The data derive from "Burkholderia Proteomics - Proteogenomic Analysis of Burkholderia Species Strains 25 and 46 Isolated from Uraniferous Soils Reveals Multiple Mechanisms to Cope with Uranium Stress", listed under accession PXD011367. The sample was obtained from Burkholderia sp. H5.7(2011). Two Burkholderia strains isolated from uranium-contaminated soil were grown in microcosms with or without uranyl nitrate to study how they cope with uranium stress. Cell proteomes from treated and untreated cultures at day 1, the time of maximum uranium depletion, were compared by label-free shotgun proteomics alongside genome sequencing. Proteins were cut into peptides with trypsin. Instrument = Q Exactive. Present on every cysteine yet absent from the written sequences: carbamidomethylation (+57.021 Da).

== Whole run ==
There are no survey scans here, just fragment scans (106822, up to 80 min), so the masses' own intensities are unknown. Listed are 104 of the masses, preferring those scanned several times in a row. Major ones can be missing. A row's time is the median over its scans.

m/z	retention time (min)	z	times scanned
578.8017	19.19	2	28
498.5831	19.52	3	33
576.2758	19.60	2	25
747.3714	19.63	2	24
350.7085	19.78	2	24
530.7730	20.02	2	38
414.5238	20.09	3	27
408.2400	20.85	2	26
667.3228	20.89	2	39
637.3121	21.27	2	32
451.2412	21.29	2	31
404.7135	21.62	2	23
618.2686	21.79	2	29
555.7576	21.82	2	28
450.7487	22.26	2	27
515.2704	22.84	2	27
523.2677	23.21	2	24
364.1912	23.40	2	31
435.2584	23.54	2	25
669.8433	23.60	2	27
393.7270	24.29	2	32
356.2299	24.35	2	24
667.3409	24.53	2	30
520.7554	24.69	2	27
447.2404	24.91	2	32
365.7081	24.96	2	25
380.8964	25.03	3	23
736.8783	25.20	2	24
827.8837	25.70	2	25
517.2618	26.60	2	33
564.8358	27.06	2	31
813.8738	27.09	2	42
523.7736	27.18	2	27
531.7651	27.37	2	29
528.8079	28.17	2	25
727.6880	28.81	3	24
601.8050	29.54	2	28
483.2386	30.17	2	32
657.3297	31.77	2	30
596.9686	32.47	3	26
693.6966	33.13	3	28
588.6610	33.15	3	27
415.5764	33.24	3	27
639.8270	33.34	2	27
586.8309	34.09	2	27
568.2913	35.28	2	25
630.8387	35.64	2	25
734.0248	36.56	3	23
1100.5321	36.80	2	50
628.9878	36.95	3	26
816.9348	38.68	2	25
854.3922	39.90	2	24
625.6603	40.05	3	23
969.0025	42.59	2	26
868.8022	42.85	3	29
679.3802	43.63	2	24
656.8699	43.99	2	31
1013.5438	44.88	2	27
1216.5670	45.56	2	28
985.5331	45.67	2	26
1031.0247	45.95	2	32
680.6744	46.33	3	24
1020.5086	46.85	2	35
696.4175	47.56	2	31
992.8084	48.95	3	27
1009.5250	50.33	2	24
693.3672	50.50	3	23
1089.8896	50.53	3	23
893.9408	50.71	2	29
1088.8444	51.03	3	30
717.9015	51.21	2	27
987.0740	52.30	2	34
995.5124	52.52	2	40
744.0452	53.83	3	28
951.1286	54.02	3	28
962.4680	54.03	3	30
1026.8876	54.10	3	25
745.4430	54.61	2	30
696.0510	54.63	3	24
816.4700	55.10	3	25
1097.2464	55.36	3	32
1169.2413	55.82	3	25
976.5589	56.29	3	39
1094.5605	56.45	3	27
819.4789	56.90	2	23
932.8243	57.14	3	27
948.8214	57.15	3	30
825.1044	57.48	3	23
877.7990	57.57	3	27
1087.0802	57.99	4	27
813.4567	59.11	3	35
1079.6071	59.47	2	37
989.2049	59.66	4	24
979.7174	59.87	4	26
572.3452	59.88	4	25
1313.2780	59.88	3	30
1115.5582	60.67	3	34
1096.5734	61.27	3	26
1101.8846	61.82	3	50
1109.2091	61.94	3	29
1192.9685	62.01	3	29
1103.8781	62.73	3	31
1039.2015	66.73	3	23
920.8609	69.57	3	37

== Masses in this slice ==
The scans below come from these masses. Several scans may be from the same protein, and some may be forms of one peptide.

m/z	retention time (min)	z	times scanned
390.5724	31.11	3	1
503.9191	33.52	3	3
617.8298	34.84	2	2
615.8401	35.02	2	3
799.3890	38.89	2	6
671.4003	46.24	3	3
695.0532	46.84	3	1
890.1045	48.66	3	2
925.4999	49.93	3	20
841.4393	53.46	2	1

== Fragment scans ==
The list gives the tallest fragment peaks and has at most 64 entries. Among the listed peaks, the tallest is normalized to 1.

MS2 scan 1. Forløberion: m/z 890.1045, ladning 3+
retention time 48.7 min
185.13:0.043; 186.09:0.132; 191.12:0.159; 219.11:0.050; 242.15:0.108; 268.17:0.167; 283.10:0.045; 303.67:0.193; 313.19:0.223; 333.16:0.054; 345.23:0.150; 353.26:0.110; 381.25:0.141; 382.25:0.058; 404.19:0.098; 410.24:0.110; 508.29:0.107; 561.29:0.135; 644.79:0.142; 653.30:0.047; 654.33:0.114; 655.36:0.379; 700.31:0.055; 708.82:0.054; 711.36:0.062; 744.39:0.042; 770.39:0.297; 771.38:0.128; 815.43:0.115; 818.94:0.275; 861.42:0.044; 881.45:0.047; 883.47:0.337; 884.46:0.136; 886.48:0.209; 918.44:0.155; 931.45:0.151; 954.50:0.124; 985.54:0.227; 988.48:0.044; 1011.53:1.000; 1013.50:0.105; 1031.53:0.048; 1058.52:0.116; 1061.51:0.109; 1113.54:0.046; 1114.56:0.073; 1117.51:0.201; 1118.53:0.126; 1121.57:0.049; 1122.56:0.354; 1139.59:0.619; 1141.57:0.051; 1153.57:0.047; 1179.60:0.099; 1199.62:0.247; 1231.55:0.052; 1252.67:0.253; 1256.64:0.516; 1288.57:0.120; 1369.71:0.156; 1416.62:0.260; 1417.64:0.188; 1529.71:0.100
Likeliest peptide: AFNALHGGYGENGQIQGALDFYGIR
ID confidence: very high, 99%
What each peak is: 185.13 = int AL; 186.09 = int NA; 191.12 = a2; 219.11 = b2; 242.15 = int QI; 333.16 = b3; 345.23 = y3; 404.19 = b4; 508.29 = y4; 561.29 = y10-H2O 2+; 644.79 = b13 2+; 654.33 = b6; 655.36 = y5; 700.31 = b14-NH3 2+; 708.82 = b14 2+; 711.36 = b7; 770.39 = y6; 883.47 = y7; 931.45 = b9; 954.50 = y8; 988.48 = b10; 1011.53 = y9; 1117.51 = b11; 1121.57 = y10-H2O; 1122.56 = y10-NH3; 1139.59 = y10; 1231.55 = b12; 1252.67 = y11; 1288.57 = b13; 1416.62 = b14; 1529.71 = b15

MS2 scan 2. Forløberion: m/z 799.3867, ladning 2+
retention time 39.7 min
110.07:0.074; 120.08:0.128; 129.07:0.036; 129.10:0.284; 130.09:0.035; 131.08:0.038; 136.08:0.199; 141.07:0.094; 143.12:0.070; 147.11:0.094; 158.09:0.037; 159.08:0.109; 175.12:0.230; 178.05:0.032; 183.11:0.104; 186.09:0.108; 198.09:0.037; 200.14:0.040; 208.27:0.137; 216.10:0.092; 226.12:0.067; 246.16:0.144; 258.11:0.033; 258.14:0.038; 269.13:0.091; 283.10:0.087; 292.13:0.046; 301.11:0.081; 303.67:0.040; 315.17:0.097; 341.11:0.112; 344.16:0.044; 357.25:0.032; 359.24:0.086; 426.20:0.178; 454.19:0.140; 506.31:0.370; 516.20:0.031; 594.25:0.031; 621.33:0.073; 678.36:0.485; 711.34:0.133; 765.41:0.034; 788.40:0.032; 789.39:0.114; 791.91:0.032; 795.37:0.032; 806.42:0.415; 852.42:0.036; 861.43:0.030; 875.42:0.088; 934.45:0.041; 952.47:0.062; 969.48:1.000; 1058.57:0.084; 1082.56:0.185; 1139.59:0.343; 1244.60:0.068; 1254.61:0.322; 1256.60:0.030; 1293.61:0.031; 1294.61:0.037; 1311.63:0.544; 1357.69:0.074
Likeliest peptide: ASQGDGIYQGDFLAR
ID confidence: very high, 99%
What each peak is: 120.08 = Imm-F; 131.08 = a2; 136.08 = Imm-Y; 141.07 = b2-H2O; 158.09 = y1-NH3; 159.08 = b2; 175.12 = y1; 186.09 = int QG; 198.09 = int SQ-H2O; 216.10 = int SQ; 246.16 = y2; 269.13 = b3-H2O; 292.13 = int YQ; 301.11 = int QGD; 344.16 = b4; 359.24 = y3; 506.31 = y4; 516.20 = b6; 621.33 = y5; 678.36 = y6; 711.34 = y13-H2O 2+; 788.40 = y7-H2O; 789.39 = y7-NH3; 806.42 = y7; 969.48 = y8; 1082.56 = y9; 1139.59 = y10; 1254.61 = y11; 1294.61 = y12-NH3; 1311.63 = y12

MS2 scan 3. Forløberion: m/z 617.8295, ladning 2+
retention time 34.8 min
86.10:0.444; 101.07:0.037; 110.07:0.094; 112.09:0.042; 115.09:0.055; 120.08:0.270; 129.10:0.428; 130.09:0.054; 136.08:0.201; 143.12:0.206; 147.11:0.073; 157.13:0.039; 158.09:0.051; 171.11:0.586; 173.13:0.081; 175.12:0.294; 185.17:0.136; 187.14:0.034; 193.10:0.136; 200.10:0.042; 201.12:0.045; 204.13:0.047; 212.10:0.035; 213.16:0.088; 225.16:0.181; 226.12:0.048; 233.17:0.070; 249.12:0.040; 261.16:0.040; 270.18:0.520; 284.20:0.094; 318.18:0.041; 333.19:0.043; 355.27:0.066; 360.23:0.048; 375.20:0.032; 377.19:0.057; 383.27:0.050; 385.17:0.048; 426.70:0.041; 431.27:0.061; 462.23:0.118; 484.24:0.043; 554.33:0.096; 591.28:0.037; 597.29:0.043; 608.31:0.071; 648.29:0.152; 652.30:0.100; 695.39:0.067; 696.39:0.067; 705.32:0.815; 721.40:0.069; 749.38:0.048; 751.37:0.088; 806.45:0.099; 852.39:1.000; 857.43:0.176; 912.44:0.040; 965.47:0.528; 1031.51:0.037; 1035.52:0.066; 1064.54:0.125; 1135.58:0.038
Likeliest peptide: VAVLFGGESAER
ID confidence: very high, 99%
What each peak is: 86.10 = Imm-L/I; 112.09 = Imm-R-NH3; 120.08 = Imm-F; 143.12 = a2; 158.09 = y1-NH3; 171.11 = b2; 175.12 = y1; 185.17 = int VL-CO; 213.16 = int VL; 233.17 = int LF-CO; 261.16 = int LF; 270.18 = b3; 284.20 = int AVL; 318.18 = int LFG; 355.27 = a4; 360.23 = int VLF; 375.20 = y3; 383.27 = b4; 426.70 = y8 2+; 431.27 = int AVLF; 462.23 = y4; 591.28 = y5; 648.29 = y6; 705.32 = y7; 852.39 = y8; 965.47 = y9; 1064.54 = y10; 1135.58 = y11

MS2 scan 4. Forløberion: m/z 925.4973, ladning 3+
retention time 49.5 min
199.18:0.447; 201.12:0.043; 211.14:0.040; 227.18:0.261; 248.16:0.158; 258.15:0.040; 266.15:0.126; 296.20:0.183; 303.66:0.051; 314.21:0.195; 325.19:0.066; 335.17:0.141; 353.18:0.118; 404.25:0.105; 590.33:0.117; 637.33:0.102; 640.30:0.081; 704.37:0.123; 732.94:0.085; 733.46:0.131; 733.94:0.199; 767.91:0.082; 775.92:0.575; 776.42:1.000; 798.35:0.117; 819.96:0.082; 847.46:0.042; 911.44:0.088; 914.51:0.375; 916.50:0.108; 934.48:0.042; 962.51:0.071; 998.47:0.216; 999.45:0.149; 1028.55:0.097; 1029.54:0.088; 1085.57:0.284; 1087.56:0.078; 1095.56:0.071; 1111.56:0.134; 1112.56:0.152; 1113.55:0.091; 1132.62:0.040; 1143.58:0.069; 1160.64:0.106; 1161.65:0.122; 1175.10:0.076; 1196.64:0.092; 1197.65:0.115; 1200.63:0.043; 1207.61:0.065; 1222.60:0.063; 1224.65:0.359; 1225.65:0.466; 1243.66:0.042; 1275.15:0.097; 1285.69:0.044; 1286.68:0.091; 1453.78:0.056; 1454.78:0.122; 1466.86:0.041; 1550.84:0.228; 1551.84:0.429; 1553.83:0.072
Likeliest peptide: no confident match

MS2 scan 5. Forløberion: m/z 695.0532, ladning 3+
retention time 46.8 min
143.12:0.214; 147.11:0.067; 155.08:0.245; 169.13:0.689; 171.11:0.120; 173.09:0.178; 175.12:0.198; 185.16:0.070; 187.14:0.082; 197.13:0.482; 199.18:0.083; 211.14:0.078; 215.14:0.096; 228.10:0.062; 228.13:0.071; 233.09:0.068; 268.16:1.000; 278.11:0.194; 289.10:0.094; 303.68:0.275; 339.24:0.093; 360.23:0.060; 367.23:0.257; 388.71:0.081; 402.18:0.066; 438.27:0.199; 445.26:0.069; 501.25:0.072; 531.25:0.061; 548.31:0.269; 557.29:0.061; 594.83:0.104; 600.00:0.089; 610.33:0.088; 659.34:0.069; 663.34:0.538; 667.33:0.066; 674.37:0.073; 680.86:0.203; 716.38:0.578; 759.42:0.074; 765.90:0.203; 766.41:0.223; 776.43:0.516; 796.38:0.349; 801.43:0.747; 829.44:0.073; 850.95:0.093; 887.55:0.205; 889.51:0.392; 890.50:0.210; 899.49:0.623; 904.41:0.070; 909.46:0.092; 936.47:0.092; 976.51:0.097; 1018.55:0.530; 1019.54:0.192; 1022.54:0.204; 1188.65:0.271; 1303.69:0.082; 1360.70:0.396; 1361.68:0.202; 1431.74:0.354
Likeliest peptide: ATLPVAVAGDGIEIIDSTGKR
ID confidence: very high, 99%
What each peak is: 143.12 = int VA-CO; 155.08 = b2-H2O; 169.13 = int PV-CO; 171.11 = int VA; 173.09 = b2; 175.12 = y1; 187.14 = int TL-CO; 197.13 = int PV; 211.14 = int LP; 215.14 = int TL; 228.13 = int VAG; 268.16 = b3-H2O; 360.23 = y3; 367.23 = int PVAV; 388.71 = y7 2+; 438.27 = int PVAVA; 445.26 = y8 2+; 548.31 = y5; 594.83 = y11 2+; 600.00 = y18 3+; 663.34 = y6; 680.86 = y13 2+; 716.38 = y14 2+; 765.90 = y15 2+; 766.41 = y15 2+ isotope; 776.43 = y7; 801.43 = y16 2+; 850.95 = y17 2+; 889.51 = y8; 890.50 = y18-H2O 2+; 899.49 = y18 2+; 1018.55 = y9; 1188.65 = y11; 1303.69 = y12; 1360.70 = y13; 1431.74 = y14

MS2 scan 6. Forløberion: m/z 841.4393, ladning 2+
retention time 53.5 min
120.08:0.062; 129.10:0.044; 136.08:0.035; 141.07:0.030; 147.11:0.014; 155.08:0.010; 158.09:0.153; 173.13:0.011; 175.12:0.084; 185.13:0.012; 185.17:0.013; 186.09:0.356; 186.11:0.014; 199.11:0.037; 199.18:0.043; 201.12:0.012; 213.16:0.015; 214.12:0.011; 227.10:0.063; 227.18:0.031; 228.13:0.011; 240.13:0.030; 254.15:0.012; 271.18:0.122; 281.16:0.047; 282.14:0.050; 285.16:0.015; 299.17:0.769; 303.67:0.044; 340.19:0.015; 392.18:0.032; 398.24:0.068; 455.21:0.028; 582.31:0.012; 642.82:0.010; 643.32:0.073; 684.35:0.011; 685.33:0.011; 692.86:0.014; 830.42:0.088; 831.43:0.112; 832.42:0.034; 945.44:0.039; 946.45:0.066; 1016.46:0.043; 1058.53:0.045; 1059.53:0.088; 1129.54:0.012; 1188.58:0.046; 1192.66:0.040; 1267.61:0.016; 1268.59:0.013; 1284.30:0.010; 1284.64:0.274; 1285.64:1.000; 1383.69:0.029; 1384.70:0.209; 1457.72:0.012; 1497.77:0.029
Likeliest peptide: NAIVPELDFTYMIR
ID confidence: very high, 99%
What each peak is: 120.08 = Imm-F; 136.08 = Imm-Y; 158.09 = a2; 175.12 = y1; 185.13 = int AI; 185.17 = int IV-CO; 186.09 = b2; 199.11 = int PE-CO; 213.16 = int IV; 227.10 = int PE; 271.18 = a3; 281.16 = b3-H2O; 282.14 = b3-NH3; 299.17 = b3; 340.19 = int PEL; 398.24 = b4; 455.21 = int PELD; 582.31 = y4; 642.82 = y10 2+; 830.42 = y6; 832.42 = precursor-H2O 2+; 945.44 = y7; 1058.53 = y8; 1267.61 = y10-NH3; 1284.64 = y10; 1383.69 = y11

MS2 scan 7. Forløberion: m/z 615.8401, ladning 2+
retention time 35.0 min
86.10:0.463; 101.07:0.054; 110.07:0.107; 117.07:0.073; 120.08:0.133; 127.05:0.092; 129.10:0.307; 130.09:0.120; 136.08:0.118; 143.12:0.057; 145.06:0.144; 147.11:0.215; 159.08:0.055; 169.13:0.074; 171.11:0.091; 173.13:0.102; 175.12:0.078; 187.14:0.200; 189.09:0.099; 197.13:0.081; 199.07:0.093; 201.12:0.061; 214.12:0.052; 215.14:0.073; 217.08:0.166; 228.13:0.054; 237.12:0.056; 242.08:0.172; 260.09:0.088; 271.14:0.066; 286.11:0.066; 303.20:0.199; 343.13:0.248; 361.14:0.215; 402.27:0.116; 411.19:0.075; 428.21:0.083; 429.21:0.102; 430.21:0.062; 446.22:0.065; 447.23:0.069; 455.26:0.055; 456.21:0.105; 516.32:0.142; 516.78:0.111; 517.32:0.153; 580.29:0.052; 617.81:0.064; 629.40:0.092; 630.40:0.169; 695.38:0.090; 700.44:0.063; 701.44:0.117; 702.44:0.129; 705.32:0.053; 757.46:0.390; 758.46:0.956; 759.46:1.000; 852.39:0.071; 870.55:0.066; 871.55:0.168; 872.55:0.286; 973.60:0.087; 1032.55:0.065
Likeliest peptide: GSDTLGAINVGVK
ID confidence: very high, 99%
What each peak is: 86.10 = Imm-L/I; 117.07 = a2; 127.05 = b2-H2O; 129.10 = y1-H2O; 130.09 = y1-NH3; 145.06 = b2; 147.11 = y1; 242.08 = b3-H2O; 260.09 = b3; 271.14 = int NVG; 303.20 = y3; 343.13 = b4-H2O; 361.14 = b4; 402.27 = y4; 456.21 = b5-H2O; 516.32 = y5; 629.40 = y6; 700.44 = y7; 757.46 = y8; 870.55 = y9

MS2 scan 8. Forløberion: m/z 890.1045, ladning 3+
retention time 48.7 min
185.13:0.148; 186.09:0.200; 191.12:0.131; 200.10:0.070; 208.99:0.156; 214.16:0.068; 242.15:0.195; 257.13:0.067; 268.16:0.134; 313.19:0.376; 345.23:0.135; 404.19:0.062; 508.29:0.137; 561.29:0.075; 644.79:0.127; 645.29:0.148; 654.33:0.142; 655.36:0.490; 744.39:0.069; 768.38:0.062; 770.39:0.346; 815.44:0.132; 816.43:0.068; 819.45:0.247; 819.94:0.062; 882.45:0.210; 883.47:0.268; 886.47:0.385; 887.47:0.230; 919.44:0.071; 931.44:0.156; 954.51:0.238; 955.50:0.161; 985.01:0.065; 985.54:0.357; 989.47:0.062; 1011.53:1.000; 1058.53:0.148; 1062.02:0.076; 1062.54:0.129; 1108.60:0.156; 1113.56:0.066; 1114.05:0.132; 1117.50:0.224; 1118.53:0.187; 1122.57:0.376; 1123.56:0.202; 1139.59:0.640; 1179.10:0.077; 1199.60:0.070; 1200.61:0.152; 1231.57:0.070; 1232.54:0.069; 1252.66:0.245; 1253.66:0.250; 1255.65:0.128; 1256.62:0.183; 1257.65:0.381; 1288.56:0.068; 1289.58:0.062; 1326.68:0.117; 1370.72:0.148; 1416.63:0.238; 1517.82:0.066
Same precursor as scan 1 and at about the same time. Recurring here: scan 1's y4, y5, y6, y7, y8, y9, y10 and y11.
Likeliest peptide: AFNALHGGYGENGQIQGALDFYGIR
ID confidence: very high, 99%
What each peak is: 185.13 = int AL; 186.09 = int NA; 191.12 = a2; 214.16 = int QI-CO; 242.15 = int QI; 257.13 = int QGA; 345.23 = y3; 404.19 = b4; 508.29 = y4; 561.29 = y10-H2O 2+; 644.79 = b13 2+; 645.29 = b13 2+ isotope; 654.33 = b6; 655.36 = y5; 768.38 = b8; 770.39 = y6; 883.47 = y7; 931.44 = b9; 954.51 = y8; 1011.53 = y9; 1117.50 = b11; 1122.57 = y10-NH3; 1139.59 = y10; 1231.57 = b12; 1252.66 = y11; 1253.66 = y11 isotope; 1288.56 = b13; 1416.63 = b14

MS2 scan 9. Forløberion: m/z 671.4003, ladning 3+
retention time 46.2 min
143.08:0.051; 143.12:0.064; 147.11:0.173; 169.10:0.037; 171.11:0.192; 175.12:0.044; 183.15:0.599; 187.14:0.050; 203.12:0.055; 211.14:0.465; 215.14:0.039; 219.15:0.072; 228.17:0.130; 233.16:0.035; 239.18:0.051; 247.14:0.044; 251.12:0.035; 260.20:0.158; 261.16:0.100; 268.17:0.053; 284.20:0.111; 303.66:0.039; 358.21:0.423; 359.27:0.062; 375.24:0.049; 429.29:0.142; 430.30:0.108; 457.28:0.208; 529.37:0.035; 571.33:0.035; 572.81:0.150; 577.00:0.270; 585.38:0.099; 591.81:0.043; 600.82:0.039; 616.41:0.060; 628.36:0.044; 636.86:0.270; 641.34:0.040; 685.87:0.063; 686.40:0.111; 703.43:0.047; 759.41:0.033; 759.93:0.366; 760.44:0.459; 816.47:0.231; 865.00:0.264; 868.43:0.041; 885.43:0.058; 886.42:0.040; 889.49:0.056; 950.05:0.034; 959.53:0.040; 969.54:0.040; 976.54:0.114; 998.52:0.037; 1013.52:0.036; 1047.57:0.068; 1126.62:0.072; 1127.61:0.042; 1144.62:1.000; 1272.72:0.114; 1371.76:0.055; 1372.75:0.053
Likeliest peptide: LGLPLFVKPASEGSSVAVLK
ID confidence: very high, 99%
What each peak is: 143.12 = a2; 147.11 = y1; 169.10 = int PA; 171.11 = b2; 183.15 = int LP-CO; 211.14 = int LP; 219.15 = int FV-CO; 228.17 = int VK; 233.16 = int LF-CO; 247.14 = int FV; 260.20 = y2; 261.16 = int LF; 268.17 = int GLP; 284.20 = b3; 358.21 = int PLF; 359.27 = y3; 375.24 = int FVK; 430.30 = y4; 457.28 = int PLFV; 529.37 = y5; 572.81 = y12 2+; 577.00 = y17 3+; 585.38 = int PLFVK; 616.41 = y6; 636.86 = y13 2+; 686.40 = y14 2+; 703.43 = y7; 759.93 = y15 2+; 816.47 = y16 2+; 865.00 = y17 2+; 889.49 = y9; 950.05 = y19 2+; 976.54 = y10; 1047.57 = y11; 1126.62 = y12-H2O; 1127.61 = y12-NH3; 1144.62 = y12; 1272.72 = y13

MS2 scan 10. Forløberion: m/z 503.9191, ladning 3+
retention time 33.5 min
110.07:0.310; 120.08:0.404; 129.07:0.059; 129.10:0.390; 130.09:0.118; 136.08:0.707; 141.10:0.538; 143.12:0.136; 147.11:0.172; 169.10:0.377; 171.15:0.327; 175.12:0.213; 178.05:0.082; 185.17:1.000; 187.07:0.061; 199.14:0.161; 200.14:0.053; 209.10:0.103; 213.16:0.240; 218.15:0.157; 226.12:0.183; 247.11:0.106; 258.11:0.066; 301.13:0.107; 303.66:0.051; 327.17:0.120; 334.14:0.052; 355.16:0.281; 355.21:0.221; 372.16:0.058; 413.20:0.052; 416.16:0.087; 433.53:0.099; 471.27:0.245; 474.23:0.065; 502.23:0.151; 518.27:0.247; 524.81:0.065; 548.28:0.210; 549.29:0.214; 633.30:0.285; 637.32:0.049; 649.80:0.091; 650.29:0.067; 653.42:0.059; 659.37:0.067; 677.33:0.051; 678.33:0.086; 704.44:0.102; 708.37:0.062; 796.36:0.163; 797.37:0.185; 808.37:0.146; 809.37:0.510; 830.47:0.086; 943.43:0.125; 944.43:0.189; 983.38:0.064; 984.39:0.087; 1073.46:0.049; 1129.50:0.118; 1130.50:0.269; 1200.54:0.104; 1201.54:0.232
Likeliest peptide: IVPAGEFYDYHAK
ID confidence: very high, 99%
What each peak is: 110.07 = Imm-H; 120.08 = Imm-F; 129.10 = y1-H2O; 130.09 = y1-NH3; 136.08 = Imm-Y; 147.11 = y1; 185.17 = a2; 213.16 = b2; 218.15 = y2; 226.12 = int PAG; 258.11 = int AGE; 334.14 = int GEF; 355.16 = int PAGE; 355.21 = y3; 416.16 = int DYH; 502.23 = int PAGEF; 518.27 = y4; 633.30 = y5; 796.36 = y6; 943.43 = y7; 1129.50 = y9; 1200.54 = y10

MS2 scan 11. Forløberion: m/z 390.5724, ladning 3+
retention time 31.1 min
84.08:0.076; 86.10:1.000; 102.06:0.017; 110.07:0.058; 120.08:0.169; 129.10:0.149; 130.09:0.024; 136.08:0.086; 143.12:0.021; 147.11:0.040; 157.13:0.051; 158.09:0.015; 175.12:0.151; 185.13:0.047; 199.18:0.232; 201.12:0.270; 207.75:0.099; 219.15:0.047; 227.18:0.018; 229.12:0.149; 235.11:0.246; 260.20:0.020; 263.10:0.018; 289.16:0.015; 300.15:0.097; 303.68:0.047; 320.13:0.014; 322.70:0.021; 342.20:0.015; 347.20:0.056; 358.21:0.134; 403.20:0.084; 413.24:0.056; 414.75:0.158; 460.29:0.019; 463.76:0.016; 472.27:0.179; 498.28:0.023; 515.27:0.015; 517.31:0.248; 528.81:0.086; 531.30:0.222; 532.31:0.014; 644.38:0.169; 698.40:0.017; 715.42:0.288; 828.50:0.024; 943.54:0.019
Likeliest peptide: LLDALEARLR
ID confidence: very high, 99%
What each peak is: 86.10 = Imm-L/I; 102.06 = Imm-E; 157.13 = int AL-CO; 158.09 = y1-NH3; 175.12 = y1; 185.13 = int AL; 199.18 = a2; 201.12 = int LD-CO; 227.18 = b2; 229.12 = int LD; 300.15 = int LDA; 322.70 = y5 2+; 342.20 = b3; 413.24 = b4; 414.75 = y7 2+; 463.76 = y8-NH3 2+; 472.27 = y8 2+; 528.81 = y9 2+; 644.38 = y5; 828.50 = y7; 943.54 = y8

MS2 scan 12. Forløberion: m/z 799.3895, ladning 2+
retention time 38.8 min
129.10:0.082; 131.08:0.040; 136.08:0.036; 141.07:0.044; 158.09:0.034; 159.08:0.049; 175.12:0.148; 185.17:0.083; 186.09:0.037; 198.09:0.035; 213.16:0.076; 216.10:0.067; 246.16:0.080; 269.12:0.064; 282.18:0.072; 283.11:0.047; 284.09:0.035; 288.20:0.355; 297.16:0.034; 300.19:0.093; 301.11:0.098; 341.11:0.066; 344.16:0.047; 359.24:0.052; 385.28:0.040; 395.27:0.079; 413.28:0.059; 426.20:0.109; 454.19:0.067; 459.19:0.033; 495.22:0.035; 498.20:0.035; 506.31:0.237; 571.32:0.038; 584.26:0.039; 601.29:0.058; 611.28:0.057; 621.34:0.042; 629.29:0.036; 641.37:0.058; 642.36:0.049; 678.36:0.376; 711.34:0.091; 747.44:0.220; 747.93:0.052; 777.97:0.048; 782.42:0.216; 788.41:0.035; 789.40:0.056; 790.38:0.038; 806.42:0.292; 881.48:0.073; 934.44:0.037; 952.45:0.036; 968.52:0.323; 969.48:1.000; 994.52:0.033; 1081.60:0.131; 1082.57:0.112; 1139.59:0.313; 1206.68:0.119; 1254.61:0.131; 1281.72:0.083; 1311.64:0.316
The same precursor as scan 2. Recurring here: scan 2's y5, y6, y7, y8, y9, y10, y11 and y12.
Likeliest peptide: ASQGDGIYQGDFLAR
ID confidence: very high, 99%
What each peak is: 131.08 = a2; 136.08 = Imm-Y; 141.07 = b2-H2O; 158.09 = y1-NH3; 159.08 = b2; 175.12 = y1; 186.09 = int QG; 198.09 = int SQ-H2O; 216.10 = int SQ; 246.16 = y2; 269.12 = b3-H2O; 301.11 = int QGD; 344.16 = b4; 359.24 = y3; 459.19 = b5; 498.20 = b6-H2O; 506.31 = y4; 601.29 = a7; 611.28 = b7-H2O; 621.34 = y5; 629.29 = b7; 678.36 = y6; 711.34 = y13-H2O 2+; 788.41 = y7-H2O; 790.38 = precursor-H2O 2+; 806.42 = y7; 952.45 = y8-NH3; 969.48 = y8; 1082.57 = y9; 1139.59 = y10; 1254.61 = y11; 1311.64 = y12

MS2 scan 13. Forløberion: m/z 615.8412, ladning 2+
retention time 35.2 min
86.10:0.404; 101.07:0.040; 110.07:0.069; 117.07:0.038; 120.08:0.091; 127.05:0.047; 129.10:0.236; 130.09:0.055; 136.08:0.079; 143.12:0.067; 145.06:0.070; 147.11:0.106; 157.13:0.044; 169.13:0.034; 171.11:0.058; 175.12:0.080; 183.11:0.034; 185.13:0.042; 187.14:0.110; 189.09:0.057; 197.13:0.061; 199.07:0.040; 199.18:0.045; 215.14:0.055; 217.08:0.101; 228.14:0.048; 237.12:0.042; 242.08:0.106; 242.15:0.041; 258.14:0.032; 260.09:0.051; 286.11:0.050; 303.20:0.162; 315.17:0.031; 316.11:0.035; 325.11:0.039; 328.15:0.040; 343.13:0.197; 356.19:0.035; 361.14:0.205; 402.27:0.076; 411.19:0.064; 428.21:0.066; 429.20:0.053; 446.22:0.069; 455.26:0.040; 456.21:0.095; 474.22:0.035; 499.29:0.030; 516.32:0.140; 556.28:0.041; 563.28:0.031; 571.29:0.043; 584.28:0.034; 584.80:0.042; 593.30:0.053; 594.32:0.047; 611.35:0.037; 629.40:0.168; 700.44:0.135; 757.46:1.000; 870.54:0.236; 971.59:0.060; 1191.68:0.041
The same precursor as scan 7 and at about the same time. Shared peaks include that scan's y1, y3, y4, y5, y6, y7, y8 and y9.
Likeliest peptide: GSDTLGAINVGVK
ID confidence: very high, 99%
What each peak is: 86.10 = Imm-L/I; 117.07 = a2; 127.05 = b2-H2O; 129.10 = y1-H2O; 130.09 = y1-NH3; 143.12 = int LG-CO; 145.06 = b2; 147.11 = y1; 157.13 = int AI-CO; 171.11 = int LG; 185.13 = int AI; 187.14 = int TL-CO; 189.09 = int DT-CO; 197.13 = int TL-H2O; 199.07 = int DT-H2O; 215.14 = int TL; 217.08 = int DT; 228.14 = int IN; 242.08 = b3-H2O; 242.15 = int LGA; 260.09 = b3; 303.20 = y3; 343.13 = b4-H2O; 356.19 = int GAIN; 361.14 = b4; 402.27 = y4; 446.22 = a5; 456.21 = b5-H2O; 474.22 = b5; 499.29 = y5-NH3; 516.32 = y5; 629.40 = y6; 700.44 = y7; 757.46 = y8; 870.54 = y9; 971.59 = y10

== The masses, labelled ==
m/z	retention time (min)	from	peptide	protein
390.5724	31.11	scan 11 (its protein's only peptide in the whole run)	LLDALEARLR	ABC transporter permease (A0AAQ0F4L6) (rests on one peptide)
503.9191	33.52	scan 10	IVPAGEFYDYHAK	ddl
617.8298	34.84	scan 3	VAVLFGGESAER	a variant or close relative of ddl
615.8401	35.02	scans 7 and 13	GSDTLGAINVGVK	OmpW family protein (A0A104NT14)
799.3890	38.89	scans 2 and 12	ASQGDGIYQGDFLAR	OmpW family protein (A0A104NT14)
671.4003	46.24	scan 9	LGLPLFVKPASEGSSVAVLK	ddl
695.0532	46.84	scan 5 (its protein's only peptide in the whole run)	ATLPVAVAGDGIEIIDSTGKR	Uncharacterized protein (A0A124NFE5) (rests on one peptide)
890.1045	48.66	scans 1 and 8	AFNALHGGYGENGQIQGALDFYGIR	ddl
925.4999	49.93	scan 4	no label	-
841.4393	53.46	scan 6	NAIVPELDFTYMIR	OmpW family protein (A0A104NT14)

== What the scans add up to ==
- Scans 1, 3, 8, 9 and 10: 4 peptides of D-alanine--D-alanine ligase (ddl, A0A103ZV95, Burkholderia cepacia) or of its close relatives.
- Scans 2, 6, 7, 12 and 13: 3 peptides of OmpW family protein (WJ33_10335, A0A104NT14, Burkholderia ubonensis). These scans cover residues 28-42 and 54-80 of its 213 residues.